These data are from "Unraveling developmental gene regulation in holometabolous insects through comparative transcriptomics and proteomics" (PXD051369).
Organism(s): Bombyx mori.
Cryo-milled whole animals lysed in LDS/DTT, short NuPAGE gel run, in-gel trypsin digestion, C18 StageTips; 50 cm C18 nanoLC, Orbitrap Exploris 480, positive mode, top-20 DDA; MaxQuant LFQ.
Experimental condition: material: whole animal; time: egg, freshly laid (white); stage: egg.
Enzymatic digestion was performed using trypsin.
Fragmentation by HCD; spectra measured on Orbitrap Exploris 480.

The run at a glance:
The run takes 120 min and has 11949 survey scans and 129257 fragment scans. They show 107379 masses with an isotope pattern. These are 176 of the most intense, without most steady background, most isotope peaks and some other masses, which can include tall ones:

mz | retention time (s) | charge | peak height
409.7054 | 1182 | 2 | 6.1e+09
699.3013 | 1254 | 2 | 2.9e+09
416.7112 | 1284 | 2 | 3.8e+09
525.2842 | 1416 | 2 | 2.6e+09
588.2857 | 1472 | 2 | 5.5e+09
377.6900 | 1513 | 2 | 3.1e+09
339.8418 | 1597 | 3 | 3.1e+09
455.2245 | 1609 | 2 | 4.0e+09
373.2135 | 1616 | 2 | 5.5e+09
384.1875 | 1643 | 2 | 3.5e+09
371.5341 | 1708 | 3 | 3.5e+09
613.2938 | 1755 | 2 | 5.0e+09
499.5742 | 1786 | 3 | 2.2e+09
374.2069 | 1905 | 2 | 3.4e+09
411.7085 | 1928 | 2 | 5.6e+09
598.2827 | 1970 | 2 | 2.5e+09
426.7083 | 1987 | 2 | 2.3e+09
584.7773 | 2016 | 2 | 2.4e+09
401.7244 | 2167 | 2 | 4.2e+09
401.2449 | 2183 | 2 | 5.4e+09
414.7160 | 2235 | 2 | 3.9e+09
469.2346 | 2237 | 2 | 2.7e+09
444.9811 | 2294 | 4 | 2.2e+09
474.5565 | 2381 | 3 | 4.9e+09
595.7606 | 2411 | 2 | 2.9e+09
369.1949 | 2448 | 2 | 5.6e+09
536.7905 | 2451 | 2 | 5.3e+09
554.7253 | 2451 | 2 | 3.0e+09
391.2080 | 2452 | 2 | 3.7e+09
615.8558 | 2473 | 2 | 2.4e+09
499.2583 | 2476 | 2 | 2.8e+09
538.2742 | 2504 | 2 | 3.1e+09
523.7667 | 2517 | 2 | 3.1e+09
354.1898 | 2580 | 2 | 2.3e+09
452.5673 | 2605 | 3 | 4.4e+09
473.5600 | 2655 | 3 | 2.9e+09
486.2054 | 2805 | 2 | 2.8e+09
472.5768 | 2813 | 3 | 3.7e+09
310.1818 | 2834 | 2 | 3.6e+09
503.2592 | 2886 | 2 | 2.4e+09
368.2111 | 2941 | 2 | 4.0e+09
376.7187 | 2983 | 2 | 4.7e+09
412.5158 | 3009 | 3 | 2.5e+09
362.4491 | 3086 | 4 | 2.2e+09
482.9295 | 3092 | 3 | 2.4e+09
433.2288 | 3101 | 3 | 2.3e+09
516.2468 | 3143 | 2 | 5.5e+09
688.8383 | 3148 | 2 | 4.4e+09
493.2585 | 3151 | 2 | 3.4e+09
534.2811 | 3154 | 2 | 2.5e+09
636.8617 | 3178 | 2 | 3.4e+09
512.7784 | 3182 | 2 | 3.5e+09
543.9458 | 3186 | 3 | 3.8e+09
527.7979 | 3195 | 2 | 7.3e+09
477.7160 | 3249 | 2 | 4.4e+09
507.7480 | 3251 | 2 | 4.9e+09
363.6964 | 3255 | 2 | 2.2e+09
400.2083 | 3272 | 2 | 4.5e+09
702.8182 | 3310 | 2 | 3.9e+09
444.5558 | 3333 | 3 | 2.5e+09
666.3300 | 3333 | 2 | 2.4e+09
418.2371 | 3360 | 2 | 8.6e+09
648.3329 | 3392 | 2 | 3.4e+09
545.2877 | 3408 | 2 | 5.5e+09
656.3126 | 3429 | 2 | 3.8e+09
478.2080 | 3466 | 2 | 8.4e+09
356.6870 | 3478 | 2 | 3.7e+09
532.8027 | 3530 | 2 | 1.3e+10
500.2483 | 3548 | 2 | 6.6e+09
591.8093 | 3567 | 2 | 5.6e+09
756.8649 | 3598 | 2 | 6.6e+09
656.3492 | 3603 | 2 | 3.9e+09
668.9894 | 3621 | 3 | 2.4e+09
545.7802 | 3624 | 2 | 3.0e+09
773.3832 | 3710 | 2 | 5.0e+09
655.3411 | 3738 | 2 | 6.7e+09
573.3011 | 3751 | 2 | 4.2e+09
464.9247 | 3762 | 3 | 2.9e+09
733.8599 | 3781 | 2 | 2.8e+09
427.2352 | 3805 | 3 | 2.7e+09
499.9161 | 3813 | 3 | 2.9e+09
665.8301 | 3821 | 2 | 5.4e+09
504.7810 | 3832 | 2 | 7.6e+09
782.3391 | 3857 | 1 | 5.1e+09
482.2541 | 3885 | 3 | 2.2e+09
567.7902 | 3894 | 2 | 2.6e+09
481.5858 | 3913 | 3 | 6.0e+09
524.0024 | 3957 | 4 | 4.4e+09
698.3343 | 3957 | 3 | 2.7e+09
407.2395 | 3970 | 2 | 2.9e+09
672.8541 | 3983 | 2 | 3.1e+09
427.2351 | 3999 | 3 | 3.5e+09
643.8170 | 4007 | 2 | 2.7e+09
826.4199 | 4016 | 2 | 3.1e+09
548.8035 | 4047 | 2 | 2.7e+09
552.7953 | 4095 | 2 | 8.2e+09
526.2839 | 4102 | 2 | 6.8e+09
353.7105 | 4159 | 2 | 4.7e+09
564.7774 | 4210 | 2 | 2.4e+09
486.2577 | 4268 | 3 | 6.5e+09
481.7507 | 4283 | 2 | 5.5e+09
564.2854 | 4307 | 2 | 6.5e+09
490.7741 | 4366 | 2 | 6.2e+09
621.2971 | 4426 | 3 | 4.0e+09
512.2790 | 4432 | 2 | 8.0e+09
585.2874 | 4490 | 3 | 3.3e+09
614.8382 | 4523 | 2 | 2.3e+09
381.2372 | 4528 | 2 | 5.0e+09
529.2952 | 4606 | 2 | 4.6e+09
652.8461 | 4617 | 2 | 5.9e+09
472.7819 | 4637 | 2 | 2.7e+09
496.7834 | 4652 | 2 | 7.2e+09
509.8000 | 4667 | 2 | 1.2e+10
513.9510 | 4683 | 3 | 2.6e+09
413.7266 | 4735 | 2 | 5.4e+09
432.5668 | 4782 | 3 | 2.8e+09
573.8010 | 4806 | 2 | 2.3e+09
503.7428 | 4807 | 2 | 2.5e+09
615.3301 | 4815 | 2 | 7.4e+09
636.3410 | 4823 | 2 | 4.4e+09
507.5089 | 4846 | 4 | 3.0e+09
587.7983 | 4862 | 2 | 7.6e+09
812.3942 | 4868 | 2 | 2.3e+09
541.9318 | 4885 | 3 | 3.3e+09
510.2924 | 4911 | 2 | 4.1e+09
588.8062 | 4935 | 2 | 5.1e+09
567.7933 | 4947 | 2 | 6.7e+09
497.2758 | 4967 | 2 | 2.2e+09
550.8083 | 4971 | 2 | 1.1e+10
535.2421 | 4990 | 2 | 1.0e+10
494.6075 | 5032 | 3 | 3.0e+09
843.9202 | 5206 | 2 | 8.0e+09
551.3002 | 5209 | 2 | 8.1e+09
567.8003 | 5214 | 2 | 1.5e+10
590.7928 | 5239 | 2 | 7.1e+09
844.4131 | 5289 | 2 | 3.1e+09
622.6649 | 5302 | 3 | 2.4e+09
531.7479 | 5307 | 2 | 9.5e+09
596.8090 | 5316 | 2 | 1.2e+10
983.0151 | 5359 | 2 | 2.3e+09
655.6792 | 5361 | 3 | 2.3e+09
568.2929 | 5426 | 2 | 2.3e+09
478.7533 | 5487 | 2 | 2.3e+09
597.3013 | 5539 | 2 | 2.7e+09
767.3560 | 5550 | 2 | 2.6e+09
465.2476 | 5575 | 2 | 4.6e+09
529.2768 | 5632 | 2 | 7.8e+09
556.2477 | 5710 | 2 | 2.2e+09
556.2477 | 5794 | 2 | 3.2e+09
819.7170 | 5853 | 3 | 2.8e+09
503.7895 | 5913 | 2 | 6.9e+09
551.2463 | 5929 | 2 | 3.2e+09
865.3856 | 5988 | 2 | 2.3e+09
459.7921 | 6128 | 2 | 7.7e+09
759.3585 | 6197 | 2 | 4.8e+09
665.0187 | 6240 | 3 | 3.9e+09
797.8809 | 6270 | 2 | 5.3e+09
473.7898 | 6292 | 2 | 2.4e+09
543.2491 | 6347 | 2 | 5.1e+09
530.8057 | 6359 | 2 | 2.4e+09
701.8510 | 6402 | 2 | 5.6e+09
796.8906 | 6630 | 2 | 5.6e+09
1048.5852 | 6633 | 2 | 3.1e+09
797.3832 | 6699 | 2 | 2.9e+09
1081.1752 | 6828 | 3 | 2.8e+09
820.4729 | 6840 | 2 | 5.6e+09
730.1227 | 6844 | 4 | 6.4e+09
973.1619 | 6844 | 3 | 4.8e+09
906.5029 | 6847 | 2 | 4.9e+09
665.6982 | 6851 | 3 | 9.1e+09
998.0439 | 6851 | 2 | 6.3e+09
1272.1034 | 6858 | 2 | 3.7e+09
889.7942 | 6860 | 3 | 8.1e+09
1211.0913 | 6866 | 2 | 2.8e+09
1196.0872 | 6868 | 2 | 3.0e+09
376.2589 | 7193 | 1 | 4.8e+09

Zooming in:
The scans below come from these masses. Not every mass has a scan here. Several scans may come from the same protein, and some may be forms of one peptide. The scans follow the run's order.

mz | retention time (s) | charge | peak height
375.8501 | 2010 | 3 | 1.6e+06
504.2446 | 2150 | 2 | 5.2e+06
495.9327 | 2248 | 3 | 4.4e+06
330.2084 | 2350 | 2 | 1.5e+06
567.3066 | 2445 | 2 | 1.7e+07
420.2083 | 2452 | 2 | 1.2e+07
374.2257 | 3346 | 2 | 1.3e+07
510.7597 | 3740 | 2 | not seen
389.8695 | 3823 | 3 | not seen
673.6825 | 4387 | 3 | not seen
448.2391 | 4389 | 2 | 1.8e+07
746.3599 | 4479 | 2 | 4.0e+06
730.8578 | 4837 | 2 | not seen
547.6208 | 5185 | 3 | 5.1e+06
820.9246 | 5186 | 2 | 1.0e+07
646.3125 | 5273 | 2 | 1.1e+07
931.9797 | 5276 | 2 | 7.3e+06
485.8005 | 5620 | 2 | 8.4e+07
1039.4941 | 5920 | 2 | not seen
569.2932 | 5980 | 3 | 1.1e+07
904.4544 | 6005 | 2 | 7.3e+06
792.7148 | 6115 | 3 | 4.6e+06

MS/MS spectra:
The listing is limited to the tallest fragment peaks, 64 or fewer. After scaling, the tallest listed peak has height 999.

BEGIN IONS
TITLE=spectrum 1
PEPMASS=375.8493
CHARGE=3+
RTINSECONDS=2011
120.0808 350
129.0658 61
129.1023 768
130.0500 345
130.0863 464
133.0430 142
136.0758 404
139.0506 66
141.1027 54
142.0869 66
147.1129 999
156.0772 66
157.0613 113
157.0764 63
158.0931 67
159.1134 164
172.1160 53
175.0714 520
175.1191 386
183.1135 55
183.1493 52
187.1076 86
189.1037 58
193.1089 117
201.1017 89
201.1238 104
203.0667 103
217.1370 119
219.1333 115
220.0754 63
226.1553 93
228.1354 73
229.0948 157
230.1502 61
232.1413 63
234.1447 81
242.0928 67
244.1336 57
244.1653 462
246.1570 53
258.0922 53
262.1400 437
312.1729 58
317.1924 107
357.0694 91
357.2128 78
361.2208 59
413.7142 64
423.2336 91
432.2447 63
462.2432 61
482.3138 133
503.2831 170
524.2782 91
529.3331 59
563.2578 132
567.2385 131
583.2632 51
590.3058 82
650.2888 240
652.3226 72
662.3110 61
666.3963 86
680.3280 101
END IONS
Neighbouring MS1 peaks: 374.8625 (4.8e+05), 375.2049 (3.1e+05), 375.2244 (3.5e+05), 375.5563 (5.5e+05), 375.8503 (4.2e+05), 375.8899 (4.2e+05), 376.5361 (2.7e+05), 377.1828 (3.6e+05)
What it could be:
#1 DSPC(cam)HTALPK 0.99
Explained peaks:
147.1129  y1
129.1023  y1-H2O
175.0714  a2
130.0863  y1-NH3
244.1653  y2
133.0430  imm. C(cam)
567.2385  int(PC(cam)HTA)
203.0667  b2
226.1553  y2-H2O
423.2336  int(HTAL)
666.3963  y6
413.7142  y7^2
462.2432  y8^2
529.3331  y5

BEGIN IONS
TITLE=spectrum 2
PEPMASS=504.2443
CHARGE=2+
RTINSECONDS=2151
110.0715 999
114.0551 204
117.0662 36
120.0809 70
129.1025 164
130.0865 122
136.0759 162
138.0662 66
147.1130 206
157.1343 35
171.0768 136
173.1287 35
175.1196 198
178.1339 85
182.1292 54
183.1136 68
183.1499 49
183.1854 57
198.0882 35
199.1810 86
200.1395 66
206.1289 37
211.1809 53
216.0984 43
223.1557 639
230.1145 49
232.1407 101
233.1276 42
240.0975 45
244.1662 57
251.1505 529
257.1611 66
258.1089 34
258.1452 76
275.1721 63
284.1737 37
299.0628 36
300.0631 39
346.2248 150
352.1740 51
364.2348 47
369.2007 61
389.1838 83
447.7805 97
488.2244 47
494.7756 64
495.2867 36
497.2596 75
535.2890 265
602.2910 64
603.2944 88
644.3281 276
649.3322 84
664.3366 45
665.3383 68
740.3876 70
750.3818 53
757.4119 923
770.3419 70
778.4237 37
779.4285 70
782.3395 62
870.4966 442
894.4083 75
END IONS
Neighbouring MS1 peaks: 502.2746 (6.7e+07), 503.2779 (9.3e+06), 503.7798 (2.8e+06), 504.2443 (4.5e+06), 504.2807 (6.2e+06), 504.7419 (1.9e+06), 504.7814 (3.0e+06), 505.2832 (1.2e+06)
What it could be:
#1 (ac)-AGSTNPYQK 0.99
Explained peaks:
535.2890  y4
147.1130  y1
114.0551  b1
129.1025  y1-H2O
136.0759  imm. Y
171.0768  b2
130.0865  y1-NH3
649.3322  y5
258.1452  y2-NH3
257.1611  y2-H2O
275.1721  y2
750.3818  y6
230.1145  a3
240.0975  b3-H2O
258.1089  b3
Likely co-fragmented peptide: HLLFQHGR (2+), giving y1 175.1196, y2 232.1407, b2 251.1505, b3 364.2348, y3 369.2007, y4 497.2596, y5 644.3281, y6 757.4119, y7 870.4966

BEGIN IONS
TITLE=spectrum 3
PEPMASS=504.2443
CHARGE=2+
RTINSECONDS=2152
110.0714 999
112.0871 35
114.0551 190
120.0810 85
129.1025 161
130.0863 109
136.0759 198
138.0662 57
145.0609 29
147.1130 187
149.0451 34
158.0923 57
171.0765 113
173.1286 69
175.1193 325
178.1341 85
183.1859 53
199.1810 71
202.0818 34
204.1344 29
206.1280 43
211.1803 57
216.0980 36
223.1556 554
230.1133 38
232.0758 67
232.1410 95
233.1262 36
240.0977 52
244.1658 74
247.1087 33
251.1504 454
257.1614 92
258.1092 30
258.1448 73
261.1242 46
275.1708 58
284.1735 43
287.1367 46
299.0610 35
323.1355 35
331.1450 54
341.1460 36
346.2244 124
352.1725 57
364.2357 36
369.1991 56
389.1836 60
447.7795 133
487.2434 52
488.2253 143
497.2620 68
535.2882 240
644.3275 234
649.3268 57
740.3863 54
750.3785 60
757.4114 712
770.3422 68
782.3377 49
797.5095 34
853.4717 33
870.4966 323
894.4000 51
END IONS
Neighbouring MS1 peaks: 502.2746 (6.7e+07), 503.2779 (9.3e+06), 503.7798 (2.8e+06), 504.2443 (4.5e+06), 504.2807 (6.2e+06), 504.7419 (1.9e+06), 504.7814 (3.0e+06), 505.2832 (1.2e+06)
The same precursor as scan 2 and at about the same time. The peaks in common include scan 2's b1, b2, b3, y1, y2, y4, y5 and y6.
What it could be:
#1 (ac)-AGSTNPYQK 0.99
Explained peaks:
535.2882  y4
136.0759  imm. Y
114.0551  b1
147.1130  y1
129.1025  y1-H2O
171.0765  b2
130.0863  y1-NH3
257.1614  y2-H2O
258.1448  y2-NH3
750.3785  y6
275.1708  y2
649.3268  y5
240.0977  b3-H2O
230.1133  a3
341.1460  b4-H2O
258.1092  b3
Likely co-fragmented peptide: HLLFQHGR (2+), giving y1 175.1193, y2 232.1410, b2 251.1504, b3 364.2357, y3 369.1991, y4 497.2620, y5 644.3275, y6 757.4114, y7 870.4966

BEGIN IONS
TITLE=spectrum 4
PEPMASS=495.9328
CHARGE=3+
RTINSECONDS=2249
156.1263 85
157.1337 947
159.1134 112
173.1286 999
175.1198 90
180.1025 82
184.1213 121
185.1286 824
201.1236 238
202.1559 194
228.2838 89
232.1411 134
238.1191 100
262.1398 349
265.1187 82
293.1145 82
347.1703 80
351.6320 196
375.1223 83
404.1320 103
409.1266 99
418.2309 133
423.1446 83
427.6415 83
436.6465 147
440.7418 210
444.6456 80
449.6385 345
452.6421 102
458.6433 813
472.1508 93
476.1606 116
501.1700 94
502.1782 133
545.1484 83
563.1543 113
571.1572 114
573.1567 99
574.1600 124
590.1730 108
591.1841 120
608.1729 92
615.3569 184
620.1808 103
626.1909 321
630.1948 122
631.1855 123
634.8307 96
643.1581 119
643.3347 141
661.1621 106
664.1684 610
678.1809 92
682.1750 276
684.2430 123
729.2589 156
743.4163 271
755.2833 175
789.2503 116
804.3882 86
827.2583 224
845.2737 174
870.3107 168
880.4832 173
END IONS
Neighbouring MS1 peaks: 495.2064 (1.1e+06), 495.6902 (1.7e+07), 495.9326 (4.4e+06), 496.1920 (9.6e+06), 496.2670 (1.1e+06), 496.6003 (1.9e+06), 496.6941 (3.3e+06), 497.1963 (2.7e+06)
What it could be:
#1 SLEYLHQTNRPK 0.90
Explained peaks:
173.1286  a2
743.4163  y6
201.1236  b2
440.7418  y7^2
615.3569  y5
880.4832  y7
643.3347  y10^2

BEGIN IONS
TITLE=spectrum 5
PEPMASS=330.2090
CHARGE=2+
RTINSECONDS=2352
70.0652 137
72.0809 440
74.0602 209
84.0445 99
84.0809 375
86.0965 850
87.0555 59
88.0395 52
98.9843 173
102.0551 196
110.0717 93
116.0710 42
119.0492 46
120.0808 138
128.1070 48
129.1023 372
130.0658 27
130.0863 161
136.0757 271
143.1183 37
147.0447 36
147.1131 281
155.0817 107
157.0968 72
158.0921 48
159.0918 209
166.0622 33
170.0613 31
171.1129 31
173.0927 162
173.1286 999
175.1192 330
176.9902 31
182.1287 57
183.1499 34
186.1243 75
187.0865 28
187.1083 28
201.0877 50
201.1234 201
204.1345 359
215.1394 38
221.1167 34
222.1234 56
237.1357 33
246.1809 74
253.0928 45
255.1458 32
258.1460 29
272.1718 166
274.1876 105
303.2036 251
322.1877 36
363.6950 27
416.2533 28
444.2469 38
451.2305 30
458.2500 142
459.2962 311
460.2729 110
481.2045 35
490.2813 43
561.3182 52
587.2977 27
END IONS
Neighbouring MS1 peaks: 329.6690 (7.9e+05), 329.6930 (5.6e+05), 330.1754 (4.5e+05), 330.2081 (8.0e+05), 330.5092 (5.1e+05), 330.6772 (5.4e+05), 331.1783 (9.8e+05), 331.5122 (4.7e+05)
What it could be:
#1 SLGVVGK 0.99
Explained peaks:
173.1286  a2
86.0965  imm. L/I
72.0809  imm. V
84.0809  imm. K-NH3
129.1023  y1-H2O
204.1345  y2
459.2962  y5
147.1131  y1
303.2036  y3
201.1234  b2
130.0863  y1-NH3
186.1243  y2-H2O
157.0968  int(GV)
143.1183  int(LG-CO)
171.1129  int(LG)
258.1460  b3
187.1083  y2-NH3

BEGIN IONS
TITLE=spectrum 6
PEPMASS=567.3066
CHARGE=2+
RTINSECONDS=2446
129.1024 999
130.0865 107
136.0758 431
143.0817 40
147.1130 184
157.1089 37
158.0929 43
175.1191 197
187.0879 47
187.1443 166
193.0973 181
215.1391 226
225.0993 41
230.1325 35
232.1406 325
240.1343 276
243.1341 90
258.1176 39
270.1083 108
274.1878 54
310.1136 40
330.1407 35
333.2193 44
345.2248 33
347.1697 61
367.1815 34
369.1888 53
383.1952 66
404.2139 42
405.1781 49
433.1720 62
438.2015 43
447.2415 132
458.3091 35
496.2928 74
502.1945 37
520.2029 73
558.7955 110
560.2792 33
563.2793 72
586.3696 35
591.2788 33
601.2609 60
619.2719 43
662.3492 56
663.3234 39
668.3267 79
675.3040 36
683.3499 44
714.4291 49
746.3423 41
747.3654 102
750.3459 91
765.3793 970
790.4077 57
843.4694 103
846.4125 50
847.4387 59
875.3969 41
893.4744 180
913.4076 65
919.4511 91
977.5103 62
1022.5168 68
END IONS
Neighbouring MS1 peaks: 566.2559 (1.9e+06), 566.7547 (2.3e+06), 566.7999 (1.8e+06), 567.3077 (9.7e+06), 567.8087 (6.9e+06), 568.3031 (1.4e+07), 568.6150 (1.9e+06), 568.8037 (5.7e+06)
What it could be:
#1 RPDGSAVYLR 0.90
Explained peaks:
136.0758  imm. Y
175.1191  y1
558.7955  prec-NH3^2
977.5103  y9
369.1888  b3
846.4125  b8
683.3499  b7
158.0929  y1-NH3
157.1089  y1-H2O

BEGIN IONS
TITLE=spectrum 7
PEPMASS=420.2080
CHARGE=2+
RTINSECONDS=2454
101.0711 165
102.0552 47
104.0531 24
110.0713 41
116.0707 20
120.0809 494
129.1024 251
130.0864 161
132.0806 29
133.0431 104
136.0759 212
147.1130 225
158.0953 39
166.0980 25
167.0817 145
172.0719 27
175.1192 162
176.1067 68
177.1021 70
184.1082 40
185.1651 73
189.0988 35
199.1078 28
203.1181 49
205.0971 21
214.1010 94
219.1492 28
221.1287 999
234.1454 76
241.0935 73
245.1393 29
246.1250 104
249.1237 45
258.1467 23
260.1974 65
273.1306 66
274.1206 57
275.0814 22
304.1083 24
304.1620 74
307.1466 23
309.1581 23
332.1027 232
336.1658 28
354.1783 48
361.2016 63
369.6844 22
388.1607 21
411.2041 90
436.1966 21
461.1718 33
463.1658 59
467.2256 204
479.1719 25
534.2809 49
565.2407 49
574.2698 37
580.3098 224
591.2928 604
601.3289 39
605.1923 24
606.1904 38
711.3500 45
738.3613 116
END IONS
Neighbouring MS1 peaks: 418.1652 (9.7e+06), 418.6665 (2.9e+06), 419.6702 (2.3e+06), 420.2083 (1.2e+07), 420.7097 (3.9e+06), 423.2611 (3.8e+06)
What it could be:
#1 TFGNC(cam)LK 0.75
Explained peaks:
221.1287  a2
591.2928  y5
120.0809  imm. F
129.1024  y1-H2O
332.1027  int(GNC(cam))
147.1130  y1
130.0864  y1-NH3
738.3613  y6
133.0431  imm. C(cam)
246.1250  int(C(cam)L-CO)
411.2041  prec-H2O^2
177.1021  int(FG-CO)
260.1974  y2
274.1206  int(C(cam)L)
249.1237  b2
574.2698  y5-NH3
172.0719  int(GN)
479.1719  int(FGNC(cam))
369.6844  y6^2
275.0814  int(NC(cam))
205.0971  int(FG)

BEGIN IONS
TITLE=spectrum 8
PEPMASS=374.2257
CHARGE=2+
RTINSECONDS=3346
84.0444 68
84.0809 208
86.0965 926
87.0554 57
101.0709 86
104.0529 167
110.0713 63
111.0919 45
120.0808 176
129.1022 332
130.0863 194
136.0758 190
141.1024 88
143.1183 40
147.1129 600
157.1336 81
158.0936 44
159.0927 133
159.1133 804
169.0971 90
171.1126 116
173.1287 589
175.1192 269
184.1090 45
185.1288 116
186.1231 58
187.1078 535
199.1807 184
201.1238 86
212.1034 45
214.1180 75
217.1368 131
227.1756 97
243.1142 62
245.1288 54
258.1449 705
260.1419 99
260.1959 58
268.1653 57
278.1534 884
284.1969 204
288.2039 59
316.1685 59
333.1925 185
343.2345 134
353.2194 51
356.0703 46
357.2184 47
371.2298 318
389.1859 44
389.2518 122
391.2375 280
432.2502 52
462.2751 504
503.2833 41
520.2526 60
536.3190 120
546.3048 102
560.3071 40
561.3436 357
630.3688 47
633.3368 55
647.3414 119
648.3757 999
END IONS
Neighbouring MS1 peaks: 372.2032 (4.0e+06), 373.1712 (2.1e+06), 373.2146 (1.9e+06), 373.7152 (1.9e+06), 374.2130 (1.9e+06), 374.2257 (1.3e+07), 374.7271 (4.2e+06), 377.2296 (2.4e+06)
What it could be:
#1 VSVAIMK 0.99
Explained peaks:
648.3757  y6
86.0965  imm. L/I
278.1534  y2
159.1133  a2
258.1449  int(SVA)
147.1129  y1
187.1078  b2
462.2751  y4
561.3436  y5
129.1022  y1-H2O
371.2298  int(SVAI)
391.2375  y3
84.0809  imm. K-NH3
284.1969  int(VAI)
130.0863  y1-NH3
104.0529  imm. M
185.1288  int(AI)
171.1126  int(VA)
260.1419  y2-H2O
169.0971  b2-H2O
157.1336  int(AI-CO)
316.1685  int(AIM)
268.1653  b3-H2O
630.3688  y6-H2O
143.1183  int(VA-CO)

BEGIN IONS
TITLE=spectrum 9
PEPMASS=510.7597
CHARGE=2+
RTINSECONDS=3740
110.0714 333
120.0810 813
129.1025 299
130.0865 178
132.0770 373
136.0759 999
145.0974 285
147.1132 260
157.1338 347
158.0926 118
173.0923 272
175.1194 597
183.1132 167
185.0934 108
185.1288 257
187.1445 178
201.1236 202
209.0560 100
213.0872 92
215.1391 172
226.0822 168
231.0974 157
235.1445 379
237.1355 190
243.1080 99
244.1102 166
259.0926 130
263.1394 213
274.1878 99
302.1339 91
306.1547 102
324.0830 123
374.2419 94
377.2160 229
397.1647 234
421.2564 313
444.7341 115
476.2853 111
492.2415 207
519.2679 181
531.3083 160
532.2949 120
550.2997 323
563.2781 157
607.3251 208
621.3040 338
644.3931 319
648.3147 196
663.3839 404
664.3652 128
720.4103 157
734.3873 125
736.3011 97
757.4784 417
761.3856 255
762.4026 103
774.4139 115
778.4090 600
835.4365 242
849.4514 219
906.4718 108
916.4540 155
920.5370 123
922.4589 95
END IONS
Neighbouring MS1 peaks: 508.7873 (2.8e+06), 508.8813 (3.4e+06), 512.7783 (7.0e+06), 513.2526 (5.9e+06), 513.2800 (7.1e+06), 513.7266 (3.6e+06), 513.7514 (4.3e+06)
What it could be:
#1 NQDLEFVR 0.99
Explained peaks:
120.0810  imm. F
778.4090  y6
175.1194  y1
663.3839  y5
550.2997  y4
421.2564  y3
761.3856  y6-NH3
226.0822  b2-NH3
158.0926  y1-NH3
444.7341  y7-H2O^2
906.4718  y7
243.1080  b2
274.1878  y2

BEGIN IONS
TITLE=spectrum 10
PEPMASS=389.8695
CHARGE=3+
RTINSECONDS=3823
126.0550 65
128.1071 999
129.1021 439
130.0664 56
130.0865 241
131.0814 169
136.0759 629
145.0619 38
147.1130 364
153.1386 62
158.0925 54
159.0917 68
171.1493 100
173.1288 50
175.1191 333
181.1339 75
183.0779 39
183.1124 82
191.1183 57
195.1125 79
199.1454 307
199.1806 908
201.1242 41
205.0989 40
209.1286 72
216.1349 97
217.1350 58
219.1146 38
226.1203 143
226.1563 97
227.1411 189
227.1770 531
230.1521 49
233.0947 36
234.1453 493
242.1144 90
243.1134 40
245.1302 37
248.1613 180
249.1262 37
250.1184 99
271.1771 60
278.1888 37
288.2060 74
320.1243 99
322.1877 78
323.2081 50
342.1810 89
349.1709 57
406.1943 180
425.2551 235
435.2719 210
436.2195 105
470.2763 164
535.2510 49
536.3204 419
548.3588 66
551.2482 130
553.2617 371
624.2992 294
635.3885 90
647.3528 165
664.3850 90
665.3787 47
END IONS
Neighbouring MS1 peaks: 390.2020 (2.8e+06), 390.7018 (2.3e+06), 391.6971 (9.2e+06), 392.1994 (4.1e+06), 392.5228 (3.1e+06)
What it could be:
#1 KPPFFDGMTK 0.90
Explained peaks:
129.1021  y1-H2O
147.1130  y1
130.0865  y1-NH3
248.1613  y2
470.2763  b4
551.2482  y5
436.2195  y4
226.1563  b2
209.1286  b2-NH3
323.2081  b3
230.1521  y2-H2O

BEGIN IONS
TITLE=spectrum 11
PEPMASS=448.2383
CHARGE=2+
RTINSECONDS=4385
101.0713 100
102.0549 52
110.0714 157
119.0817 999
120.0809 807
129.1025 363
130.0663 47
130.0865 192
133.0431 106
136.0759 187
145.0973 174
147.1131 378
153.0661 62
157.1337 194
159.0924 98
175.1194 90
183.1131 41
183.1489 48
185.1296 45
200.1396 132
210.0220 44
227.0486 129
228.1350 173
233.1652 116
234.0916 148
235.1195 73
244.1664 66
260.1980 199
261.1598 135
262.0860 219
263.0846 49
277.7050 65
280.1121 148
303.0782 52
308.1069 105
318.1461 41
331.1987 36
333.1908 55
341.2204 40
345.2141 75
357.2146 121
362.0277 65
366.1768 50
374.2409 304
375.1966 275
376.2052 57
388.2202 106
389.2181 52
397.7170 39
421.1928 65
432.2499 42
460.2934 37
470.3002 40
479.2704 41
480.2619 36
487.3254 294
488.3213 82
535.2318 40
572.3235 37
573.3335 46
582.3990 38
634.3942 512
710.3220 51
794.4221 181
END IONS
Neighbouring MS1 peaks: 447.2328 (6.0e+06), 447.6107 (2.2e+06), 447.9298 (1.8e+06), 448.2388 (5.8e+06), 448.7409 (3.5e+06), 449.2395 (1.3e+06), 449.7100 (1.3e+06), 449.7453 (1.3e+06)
What it could be:
#1 TC(cam)FLNLK 0.99
Explained peaks:
120.0809  imm. F
634.3942  y5
147.1131  y1
129.1025  y1-H2O
374.2409  y3
487.3254  y4
262.0860  b2
260.1980  y2
130.0865  y1-NH3
794.4221  y6
234.0916  a2
357.2146  y3-NH3
133.0431  imm. C(cam)
244.1664  y4^2
421.1928  int(C(cam)FL)
535.2318  int(C(cam)FLN)
470.3002  y4-NH3
341.2204  int(LNL)
397.7170  y6^2

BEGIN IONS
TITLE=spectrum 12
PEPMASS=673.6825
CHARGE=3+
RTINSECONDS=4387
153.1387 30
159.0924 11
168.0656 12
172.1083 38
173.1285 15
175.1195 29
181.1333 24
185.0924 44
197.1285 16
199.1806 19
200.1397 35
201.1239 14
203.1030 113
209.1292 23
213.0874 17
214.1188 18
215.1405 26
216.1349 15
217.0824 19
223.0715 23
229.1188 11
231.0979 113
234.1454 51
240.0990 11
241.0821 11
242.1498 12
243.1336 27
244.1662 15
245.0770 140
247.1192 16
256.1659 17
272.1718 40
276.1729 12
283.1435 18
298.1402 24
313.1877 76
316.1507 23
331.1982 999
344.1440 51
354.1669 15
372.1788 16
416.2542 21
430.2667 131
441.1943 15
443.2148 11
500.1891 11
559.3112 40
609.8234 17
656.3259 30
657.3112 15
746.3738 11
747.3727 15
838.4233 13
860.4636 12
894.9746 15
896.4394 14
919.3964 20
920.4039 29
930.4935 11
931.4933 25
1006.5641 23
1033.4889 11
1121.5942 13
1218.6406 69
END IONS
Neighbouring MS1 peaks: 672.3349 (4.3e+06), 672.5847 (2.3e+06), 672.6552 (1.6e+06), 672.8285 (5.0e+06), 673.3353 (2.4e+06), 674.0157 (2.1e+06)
What it could be:
#1 TEIEEAKPN(deam)GALDEVFKK 0.75
Explained peaks:
231.0979  b2
203.1030  a2
1218.6406  y11
1006.5641  y9
609.8234  y11^2
213.0874  b2-H2O
894.9746  y16^2
1121.5942  y10

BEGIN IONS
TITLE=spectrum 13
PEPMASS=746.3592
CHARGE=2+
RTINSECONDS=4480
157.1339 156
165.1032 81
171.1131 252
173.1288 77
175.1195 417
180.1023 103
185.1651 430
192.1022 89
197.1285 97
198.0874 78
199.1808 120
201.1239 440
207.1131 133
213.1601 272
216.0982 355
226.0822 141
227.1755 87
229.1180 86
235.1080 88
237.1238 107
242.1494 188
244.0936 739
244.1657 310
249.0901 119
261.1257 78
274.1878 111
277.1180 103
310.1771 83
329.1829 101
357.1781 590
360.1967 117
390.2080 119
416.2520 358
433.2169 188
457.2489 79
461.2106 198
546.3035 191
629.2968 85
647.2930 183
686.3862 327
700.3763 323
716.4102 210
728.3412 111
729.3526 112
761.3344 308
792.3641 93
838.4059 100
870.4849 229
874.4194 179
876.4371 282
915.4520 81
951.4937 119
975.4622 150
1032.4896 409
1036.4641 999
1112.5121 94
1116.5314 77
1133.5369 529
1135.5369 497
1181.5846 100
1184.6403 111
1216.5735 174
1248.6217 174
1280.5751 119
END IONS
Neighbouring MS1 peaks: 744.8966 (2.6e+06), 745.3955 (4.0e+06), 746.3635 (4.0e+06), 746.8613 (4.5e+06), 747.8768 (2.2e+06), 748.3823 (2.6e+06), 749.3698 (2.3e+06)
What it could be:
#1 NELVC(cam)C(cam)GILSGNR 0.99
Explained peaks:
1036.4641  y9
244.0936  b2
357.1781  b3
1135.5369  y10
175.1195  y1
216.0982  a2
876.4371  y8
716.4102  y7
546.3035  y5
433.2169  y4
1248.6217  y11
226.0822  b2-H2O
329.1829  a3

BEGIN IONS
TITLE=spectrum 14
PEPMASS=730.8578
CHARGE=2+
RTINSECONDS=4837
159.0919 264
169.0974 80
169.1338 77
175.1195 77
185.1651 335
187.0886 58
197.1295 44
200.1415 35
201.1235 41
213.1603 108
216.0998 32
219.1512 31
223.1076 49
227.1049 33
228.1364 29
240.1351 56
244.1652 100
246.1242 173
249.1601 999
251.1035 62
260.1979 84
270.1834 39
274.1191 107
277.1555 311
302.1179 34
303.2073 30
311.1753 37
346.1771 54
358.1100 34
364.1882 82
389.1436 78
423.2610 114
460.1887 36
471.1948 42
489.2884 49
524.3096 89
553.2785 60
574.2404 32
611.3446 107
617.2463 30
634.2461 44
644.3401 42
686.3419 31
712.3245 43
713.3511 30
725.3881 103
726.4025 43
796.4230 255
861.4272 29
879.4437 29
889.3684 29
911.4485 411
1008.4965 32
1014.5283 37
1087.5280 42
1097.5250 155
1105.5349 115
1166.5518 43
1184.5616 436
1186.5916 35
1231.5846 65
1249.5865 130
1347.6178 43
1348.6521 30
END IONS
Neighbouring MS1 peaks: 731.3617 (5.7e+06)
What it could be:
#1 LYSWDANSTYIK 0.99
Explained peaks:
249.1601  a2
1184.5616  y10
911.4485  y8
277.1555  b2
159.0919  imm. W
796.4230  y7
246.1242  int(SW-CO)
1097.5250  y9
423.2610  y3
611.3446  y5
274.1191  int(SW)
725.3881  y6
524.3096  y4
260.1979  y2
364.1882  b3
389.1436  int(SWD)
251.1035  int(YS)
346.1771  b3-H2O
223.1076  int(YS-CO)
1347.6178  y11
1166.5518  y10-H2O

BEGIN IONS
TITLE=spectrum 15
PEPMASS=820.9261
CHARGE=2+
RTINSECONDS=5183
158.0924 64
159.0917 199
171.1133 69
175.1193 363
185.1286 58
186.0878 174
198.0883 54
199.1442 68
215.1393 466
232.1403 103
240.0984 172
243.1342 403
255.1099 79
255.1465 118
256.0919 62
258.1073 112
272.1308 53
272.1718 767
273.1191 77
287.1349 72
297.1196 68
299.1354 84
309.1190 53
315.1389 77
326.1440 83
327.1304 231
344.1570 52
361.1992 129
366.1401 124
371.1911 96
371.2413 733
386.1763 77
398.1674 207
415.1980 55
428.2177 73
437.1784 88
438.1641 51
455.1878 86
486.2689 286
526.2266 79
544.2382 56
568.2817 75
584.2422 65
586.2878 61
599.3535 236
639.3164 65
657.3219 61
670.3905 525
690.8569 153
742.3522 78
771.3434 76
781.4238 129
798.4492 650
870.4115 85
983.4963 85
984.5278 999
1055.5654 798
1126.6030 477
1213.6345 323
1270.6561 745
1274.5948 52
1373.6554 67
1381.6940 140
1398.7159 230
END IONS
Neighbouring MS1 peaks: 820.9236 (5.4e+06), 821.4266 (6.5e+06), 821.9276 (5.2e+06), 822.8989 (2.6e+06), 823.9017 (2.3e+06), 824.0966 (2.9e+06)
What it could be:
#1 IEQGSAAWQALDVPR 0.99
Explained peaks:
984.5278  y8
1055.5654  y9
272.1718  y2
1270.6561  y12
371.2413  y3
798.4492  y7
670.3905  y6
1126.6030  y10
215.1393  a2
243.1342  b2
175.1193  y1
1213.6345  y11
486.2689  y4
599.3535  y5
1398.7159  y13
159.0917  imm. W
186.0878  int(QG)
240.0984  int(EQ-H2O)
690.8569  y13-H2O^2
1381.6940  y13-NH3
781.4238  y7-NH3
255.1465  y2-NH3
258.1073  int(EQ)
371.1911  b3
255.1099  int(QGS-H2O)
273.1191  int(QGS)
428.2177  b4
287.1349  int(GSAA)
639.3164  b7-H2O
158.0924  y1-NH3
657.3219  b7
586.2878  b6
185.1286  int(AL)
344.1570  int(QGSA)

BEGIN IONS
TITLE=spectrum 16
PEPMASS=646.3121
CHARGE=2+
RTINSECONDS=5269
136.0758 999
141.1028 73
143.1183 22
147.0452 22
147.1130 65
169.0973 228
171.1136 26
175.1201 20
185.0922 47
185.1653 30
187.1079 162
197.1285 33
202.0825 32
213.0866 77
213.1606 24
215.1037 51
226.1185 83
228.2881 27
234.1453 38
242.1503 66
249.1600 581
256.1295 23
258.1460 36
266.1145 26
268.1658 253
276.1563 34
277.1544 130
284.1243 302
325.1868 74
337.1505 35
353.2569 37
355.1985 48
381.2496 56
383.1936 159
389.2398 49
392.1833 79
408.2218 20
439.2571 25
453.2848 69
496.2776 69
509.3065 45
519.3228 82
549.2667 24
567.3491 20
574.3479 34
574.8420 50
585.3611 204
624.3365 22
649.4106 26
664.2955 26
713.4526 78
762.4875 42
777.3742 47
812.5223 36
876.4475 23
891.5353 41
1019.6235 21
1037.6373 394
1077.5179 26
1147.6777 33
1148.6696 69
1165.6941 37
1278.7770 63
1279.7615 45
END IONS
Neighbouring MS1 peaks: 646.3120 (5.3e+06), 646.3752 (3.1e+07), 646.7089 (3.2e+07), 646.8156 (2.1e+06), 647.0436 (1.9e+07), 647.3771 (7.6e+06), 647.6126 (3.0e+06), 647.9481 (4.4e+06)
What it could be:
#1 DVSNVLDWESK 0.90
Explained peaks:
284.1243  b3-H2O
187.1079  a2
147.1130  y1
215.1037  b2
777.3742  y6
234.1453  y2
664.2955  y5
1077.5179  y9
549.2667  y4
876.4475  y7
Likely co-fragmented peptide: YLDPAVIQPQVKPVLEK (3+), giving y2 276.1563, b2 277.1544, y3 389.2398, b3 392.1833, y5 585.3611, y6 713.4526, y7 812.5223, y9 1037.6373, y10 1165.6941, y11 1278.7770

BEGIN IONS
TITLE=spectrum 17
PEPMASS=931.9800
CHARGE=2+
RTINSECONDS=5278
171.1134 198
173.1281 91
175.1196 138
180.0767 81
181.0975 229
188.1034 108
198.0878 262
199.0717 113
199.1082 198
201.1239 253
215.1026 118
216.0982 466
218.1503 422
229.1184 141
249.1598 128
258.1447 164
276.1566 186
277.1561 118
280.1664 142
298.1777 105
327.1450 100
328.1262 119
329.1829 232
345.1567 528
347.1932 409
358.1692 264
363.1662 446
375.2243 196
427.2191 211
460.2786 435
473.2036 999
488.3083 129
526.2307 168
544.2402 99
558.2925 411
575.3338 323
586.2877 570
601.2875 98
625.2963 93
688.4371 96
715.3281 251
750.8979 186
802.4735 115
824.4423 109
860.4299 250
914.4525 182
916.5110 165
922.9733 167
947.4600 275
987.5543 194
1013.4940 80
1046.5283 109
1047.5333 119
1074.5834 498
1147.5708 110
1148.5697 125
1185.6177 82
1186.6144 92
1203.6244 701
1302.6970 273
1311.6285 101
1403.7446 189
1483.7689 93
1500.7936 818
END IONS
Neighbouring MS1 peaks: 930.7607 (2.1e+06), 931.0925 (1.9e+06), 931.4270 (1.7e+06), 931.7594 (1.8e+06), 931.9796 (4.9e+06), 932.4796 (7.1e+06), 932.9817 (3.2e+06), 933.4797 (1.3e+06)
What it could be:
#1 QSFPTVESANNLSLVEK 0.99
Explained peaks:
1500.7936  y14
1203.6244  y11
345.1567  b3-H2O
1074.5834  y10
216.0982  b2
363.1662  b3
575.3338  y5
947.4600  b9
1302.6970  y12
198.0878  b2-H2O
201.1239  int(TV)
181.0975  int(PT-H2O)
427.2191  int(PTVE)
171.1134  int(PT-CO)
199.1082  int(PT)
375.2243  y3
987.5543  y9
1403.7446  y13
276.1566  y2
750.8979  y14^2
922.9733  prec-H2O^2
916.5110  y8
258.1447  y2-H2O
280.1664  int(PTV-H2O)
229.1184  int(VE)
488.3083  y4
802.4735  y7
199.0717  b2-NH3
824.4423  y15^2
188.1034  a2
298.1777  int(PTV)
544.2402  b5-NH3
1483.7689  y14-NH3
1186.6144  y11-NH3
173.1281  int(TV-CO)
1185.6177  y11-H2O

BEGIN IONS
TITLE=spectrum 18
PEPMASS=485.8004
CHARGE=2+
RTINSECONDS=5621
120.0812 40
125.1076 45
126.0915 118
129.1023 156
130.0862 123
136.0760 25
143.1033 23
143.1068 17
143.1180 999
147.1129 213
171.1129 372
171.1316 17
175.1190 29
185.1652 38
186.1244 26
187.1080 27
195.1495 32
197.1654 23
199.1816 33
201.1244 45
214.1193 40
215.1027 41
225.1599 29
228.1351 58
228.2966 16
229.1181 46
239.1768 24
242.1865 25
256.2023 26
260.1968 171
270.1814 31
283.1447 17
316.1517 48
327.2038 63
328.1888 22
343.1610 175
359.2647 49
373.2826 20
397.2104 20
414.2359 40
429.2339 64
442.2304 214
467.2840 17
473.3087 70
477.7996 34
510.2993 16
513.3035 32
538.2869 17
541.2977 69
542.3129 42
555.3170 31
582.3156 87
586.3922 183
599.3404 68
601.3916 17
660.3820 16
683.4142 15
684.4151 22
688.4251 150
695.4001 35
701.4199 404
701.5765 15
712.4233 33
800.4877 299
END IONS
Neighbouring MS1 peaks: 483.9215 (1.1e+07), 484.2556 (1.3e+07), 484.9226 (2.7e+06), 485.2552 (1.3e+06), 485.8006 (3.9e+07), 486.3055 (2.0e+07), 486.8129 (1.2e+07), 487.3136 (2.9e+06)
What it could be:
#1 GLVDLNVLK 0.99
Explained peaks:
143.1180  a2
701.4199  y6
171.1129  b2
800.4877  y7
442.2304  int(VDLN)
147.1129  y1
586.3922  y5
343.1610  int(DLN)
260.1968  y2
129.1023  y1-H2O
130.0862  y1-NH3
473.3087  y4
327.2038  int(LNV)
228.1351  int(LN)
359.2647  y3
229.1181  int(DL)
201.1244  int(DL-CO)
215.1027  int(VD)
214.1193  int(NV)
270.1814  b3
187.1080  int(VD-CO)
186.1244  int(NV-CO)
242.1865  a3
328.1888  int(LVD)
683.4142  y6-H2O

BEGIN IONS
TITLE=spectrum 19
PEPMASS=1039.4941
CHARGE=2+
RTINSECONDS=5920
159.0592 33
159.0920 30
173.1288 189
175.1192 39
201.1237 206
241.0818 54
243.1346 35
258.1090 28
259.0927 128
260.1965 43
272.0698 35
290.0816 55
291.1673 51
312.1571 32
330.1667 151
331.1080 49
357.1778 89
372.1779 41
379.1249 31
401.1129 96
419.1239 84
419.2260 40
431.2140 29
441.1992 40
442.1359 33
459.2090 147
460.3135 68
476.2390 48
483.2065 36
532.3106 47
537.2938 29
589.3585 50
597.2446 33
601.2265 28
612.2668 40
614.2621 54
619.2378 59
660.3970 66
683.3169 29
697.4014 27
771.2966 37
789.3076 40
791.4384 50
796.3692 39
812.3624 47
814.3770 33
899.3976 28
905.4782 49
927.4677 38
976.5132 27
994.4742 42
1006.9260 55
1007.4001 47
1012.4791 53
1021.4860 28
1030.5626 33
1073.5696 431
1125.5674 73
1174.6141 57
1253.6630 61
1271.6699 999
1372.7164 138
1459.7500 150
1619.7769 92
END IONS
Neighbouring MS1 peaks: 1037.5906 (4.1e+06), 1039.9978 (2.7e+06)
What it could be:
#1 SLEEC(cam)STPTPANMAESLIK 0.99
Explained peaks:
1271.6699  y12
1073.5696  y10
201.1237  b2
173.1288  a2
330.1667  b3
1459.7500  y14
459.2090  b4
1372.7164  y13
259.0927  int(EE)
401.1129  int(EEC(cam)-H2O)
1619.7769  y15
419.1239  int(EEC(cam))
460.3135  y4
660.3970  y6
1253.6630  y12-H2O
619.2378  b5
1174.6141  y11
290.0816  int(EC(cam))
241.0818  int(EE-H2O)
614.2621  int(PANMAE)
589.3585  y5
791.4384  y7
905.4782  y8
260.1965  y2
372.1779  int(LEE)
441.1992  b4-H2O
789.3076  b7-H2O
243.1346  int(LE)
272.0698  int(EC(cam)-H2O)
312.1571  b3-H2O
431.2140  a4
537.2938  y10^2
601.2265  b5-H2O
976.5132  y9

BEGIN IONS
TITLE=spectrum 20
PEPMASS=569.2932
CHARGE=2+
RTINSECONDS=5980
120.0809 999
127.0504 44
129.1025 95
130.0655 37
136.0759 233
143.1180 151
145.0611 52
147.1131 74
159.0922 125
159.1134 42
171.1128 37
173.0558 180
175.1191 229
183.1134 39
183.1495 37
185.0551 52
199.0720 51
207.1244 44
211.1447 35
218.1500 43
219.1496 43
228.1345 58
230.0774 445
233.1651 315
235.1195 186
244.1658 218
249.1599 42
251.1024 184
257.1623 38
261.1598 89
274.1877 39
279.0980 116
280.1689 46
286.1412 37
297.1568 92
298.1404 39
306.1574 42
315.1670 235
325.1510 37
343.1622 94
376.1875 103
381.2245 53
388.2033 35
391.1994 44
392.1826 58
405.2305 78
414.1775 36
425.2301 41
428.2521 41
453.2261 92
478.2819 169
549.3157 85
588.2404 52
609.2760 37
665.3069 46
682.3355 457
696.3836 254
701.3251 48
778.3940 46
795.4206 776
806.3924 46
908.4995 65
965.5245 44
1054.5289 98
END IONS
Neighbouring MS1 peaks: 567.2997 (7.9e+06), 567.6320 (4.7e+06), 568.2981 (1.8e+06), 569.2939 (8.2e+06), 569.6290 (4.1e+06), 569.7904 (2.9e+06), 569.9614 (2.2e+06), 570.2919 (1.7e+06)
What it could be:
#1 N(deam)GGILNYMVR 0.98
Explained peaks:
795.4206  y6
682.3355  y5
230.0774  b3
315.1670  a4
136.0759  imm. Y
175.1191  y1
173.0558  b2
343.1622  b4
405.2305  y3
908.4995  y7
228.1345  int(GGI)
145.0611  a2
778.3940  y6-NH3
665.3069  y5-NH3
391.1994  int(LNY)
965.5245  y8
274.1877  y2
257.1623  y2-NH3
325.1510  b4-H2O
388.2033  y3-NH3

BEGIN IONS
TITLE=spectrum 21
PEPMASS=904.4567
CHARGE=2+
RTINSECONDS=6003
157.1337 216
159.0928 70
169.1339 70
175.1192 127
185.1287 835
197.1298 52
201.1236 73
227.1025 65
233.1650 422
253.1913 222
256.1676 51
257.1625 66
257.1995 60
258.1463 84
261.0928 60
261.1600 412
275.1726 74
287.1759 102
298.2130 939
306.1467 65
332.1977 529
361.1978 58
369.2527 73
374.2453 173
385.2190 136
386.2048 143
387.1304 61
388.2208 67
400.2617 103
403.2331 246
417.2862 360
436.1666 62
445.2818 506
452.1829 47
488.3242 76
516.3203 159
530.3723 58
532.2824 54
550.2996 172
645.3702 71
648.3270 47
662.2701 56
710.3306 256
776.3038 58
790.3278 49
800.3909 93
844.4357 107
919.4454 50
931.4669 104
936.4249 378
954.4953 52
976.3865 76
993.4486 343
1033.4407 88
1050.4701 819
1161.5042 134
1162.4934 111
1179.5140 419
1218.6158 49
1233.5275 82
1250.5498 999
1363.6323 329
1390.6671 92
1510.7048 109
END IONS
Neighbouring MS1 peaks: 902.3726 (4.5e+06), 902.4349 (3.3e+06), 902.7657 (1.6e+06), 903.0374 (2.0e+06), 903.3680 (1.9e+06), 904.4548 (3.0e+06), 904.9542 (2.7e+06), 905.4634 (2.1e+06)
What it could be:
#1 IALFIAEGGPEC(cam)FQQK 0.99
Explained peaks:
1250.5498  y11
298.2130  b3
185.1287  b2
1050.4701  y9
332.1977  int(ALF)
445.2818  b4
233.1650  int(LF-CO)
1179.5140  y10
261.1600  int(LF)
936.4249  y7
417.2862  a4
993.4486  y8
1363.6323  y12
710.3306  y5
403.2331  y3
157.1337  a2
374.2453  int(LFI)
550.2996  y4
386.2048  y3-NH3
385.2190  y3-H2O
1161.5042  y10-H2O
1162.4934  y10-NH3
1510.7048  y13
1033.4407  y9-NH3
258.1463  y2-NH3
1233.5275  y11-NH3
275.1726  y2
257.1625  y2-H2O
227.1025  int(PE)
436.1666  int(C(cam)FQ)

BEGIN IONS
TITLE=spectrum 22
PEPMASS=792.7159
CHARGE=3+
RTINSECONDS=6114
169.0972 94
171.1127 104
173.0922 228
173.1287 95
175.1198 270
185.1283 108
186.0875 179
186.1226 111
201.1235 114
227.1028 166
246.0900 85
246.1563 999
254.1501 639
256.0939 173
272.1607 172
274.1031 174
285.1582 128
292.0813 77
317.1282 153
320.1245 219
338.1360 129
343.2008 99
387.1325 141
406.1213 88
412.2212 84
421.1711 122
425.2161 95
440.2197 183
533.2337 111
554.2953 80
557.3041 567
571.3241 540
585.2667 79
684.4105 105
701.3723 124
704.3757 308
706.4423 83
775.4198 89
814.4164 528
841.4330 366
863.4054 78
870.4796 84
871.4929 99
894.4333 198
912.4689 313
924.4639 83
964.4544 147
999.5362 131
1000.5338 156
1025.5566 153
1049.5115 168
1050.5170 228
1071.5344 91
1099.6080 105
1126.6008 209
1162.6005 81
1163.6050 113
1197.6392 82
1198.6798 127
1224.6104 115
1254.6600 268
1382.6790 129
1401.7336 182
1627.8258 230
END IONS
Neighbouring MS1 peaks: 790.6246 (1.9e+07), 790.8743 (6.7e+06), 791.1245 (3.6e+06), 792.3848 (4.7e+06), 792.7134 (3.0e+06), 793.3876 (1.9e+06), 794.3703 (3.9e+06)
What it could be:
#1 ATVANMC(cam)PEFGATLAHFPVDAR via the M+1 peak 0.99
Explained peaks:
246.1563  y2
254.1501  b3-H2O
557.3041  y5
814.4164  y15^2
841.4330  y7
912.4689  y8
704.3757  y6
175.1198  y1
1254.6600  y12
1627.8258  y15
173.0922  b2
1126.6008  y10
894.4333  y16^2
440.2197  b5-NH3
1401.7336  y13
186.0875  int(AN)
272.1607  b3
227.1028  int(PE)
317.1282  int(ANM)
1025.5566  y9
387.1325  int(C(cam)PE)
285.1582  int(VAN)
701.3723  y13^2
201.1235  int(TV)
185.1283  int(LA)
171.1127  int(VA)
343.2008  b4
173.1287  int(TV-CO)
406.1213  int(NMC(cam))
246.0900  int(NM)
1197.6392  y11
292.0813  int(MC(cam))

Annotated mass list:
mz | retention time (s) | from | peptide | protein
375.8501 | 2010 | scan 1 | DSPC(cam)HTALPK | 27 kDa glycoprotein (Q8T113)
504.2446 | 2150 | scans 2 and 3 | (ac)-AGSTNPYQK | Cytoplasmic aconitate hydratase (A0A8R1WGX6)
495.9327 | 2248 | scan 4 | SLEYLHQTNRPK | Cytoplasmic aconitate hydratase (A0A8R1WGX6)
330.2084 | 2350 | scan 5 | SLGVVGK | Cytoplasmic aconitate hydratase (A0A8R1WGX6)
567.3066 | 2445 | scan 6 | RPDGSAVYLR | Cytoplasmic aconitate hydratase (A0A8R1WGX6)
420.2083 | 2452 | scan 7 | TFGNC(cam)LK (uncertain) | 27 kDa glycoprotein (Q8T113), if the peptide is right
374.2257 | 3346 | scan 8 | VSVAIMK | Cytoplasmic aconitate hydratase (A0A8R1WGX6)
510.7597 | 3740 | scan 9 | NQDLEFVR | Cytoplasmic aconitate hydratase (A0A8R1WGX6)
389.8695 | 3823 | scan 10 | KPPFFDGMTK | Cytoplasmic aconitate hydratase (A0A8R1WGX6)
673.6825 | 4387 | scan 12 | TEIEEAKPN(deam)GALDEVFKK (uncertain) | 27 kDa glycoprotein (Q8T113), if the peptide is right
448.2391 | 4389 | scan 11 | TC(cam)FLNLK | 27 kDa glycoprotein (Q8T113)
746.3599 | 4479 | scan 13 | NELVC(cam)C(cam)GILSGNR | Cytoplasmic aconitate hydratase (A0A8R1WGX6)
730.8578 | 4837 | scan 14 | LYSWDANSTYIK | Cytoplasmic aconitate hydratase (A0A8R1WGX6)
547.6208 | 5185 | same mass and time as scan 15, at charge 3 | IEQGSAAWQALDVPR | Cytoplasmic aconitate hydratase (A0A8R1WGX6)
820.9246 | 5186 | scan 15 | IEQGSAAWQALDVPR | Cytoplasmic aconitate hydratase (A0A8R1WGX6)
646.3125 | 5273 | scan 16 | DVSNVLDWESK | Cytoplasmic aconitate hydratase (A0A8R1WGX6)
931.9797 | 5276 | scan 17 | QSFPTVESANNLSLVEK | 27 kDa glycoprotein (Q8T113)
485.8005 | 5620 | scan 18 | GLVDLNVLK | 27 kDa glycoprotein (Q8T113)
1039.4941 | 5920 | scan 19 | SLEEC(cam)STPTPANMAESLIK | 27 kDa glycoprotein (Q8T113)
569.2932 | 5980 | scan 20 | N(deam)GGILNYMVR | Cytoplasmic aconitate hydratase (A0A8R1WGX6)
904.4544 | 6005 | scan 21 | IALFIAEGGPEC(cam)FQQK | 27 kDa glycoprotein (Q8T113)
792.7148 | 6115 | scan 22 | ATVANMC(cam)PEFGATLAHFPVDAR via the M+1 peak | Cytoplasmic aconitate hydratase (A0A8R1WGX6)

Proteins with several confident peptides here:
- Scans 1, 11, 17, 18, 19 and 21: 6 peptides of 27 kDa glycoprotein (Q8T113). These scans cover residues 56-64, 135-150, 156-179, 193-211 and 216-225 of its 227 residues. Scans 7 and 12 may belong here too.
- Scans 2, 3, 4, 5, 6, 8, 9, 10, 13, 14, 15, 16, 20 and 22: 13 peptides of Cytoplasmic aconitate hydratase (A0A8R1WGX6). These scans cover residues 2-10, 61-71, 146-153, 273-279, 297-330, 383-389, 528-540, 582-591, 620-634, 637-658 and 880-889 of its 892 residues.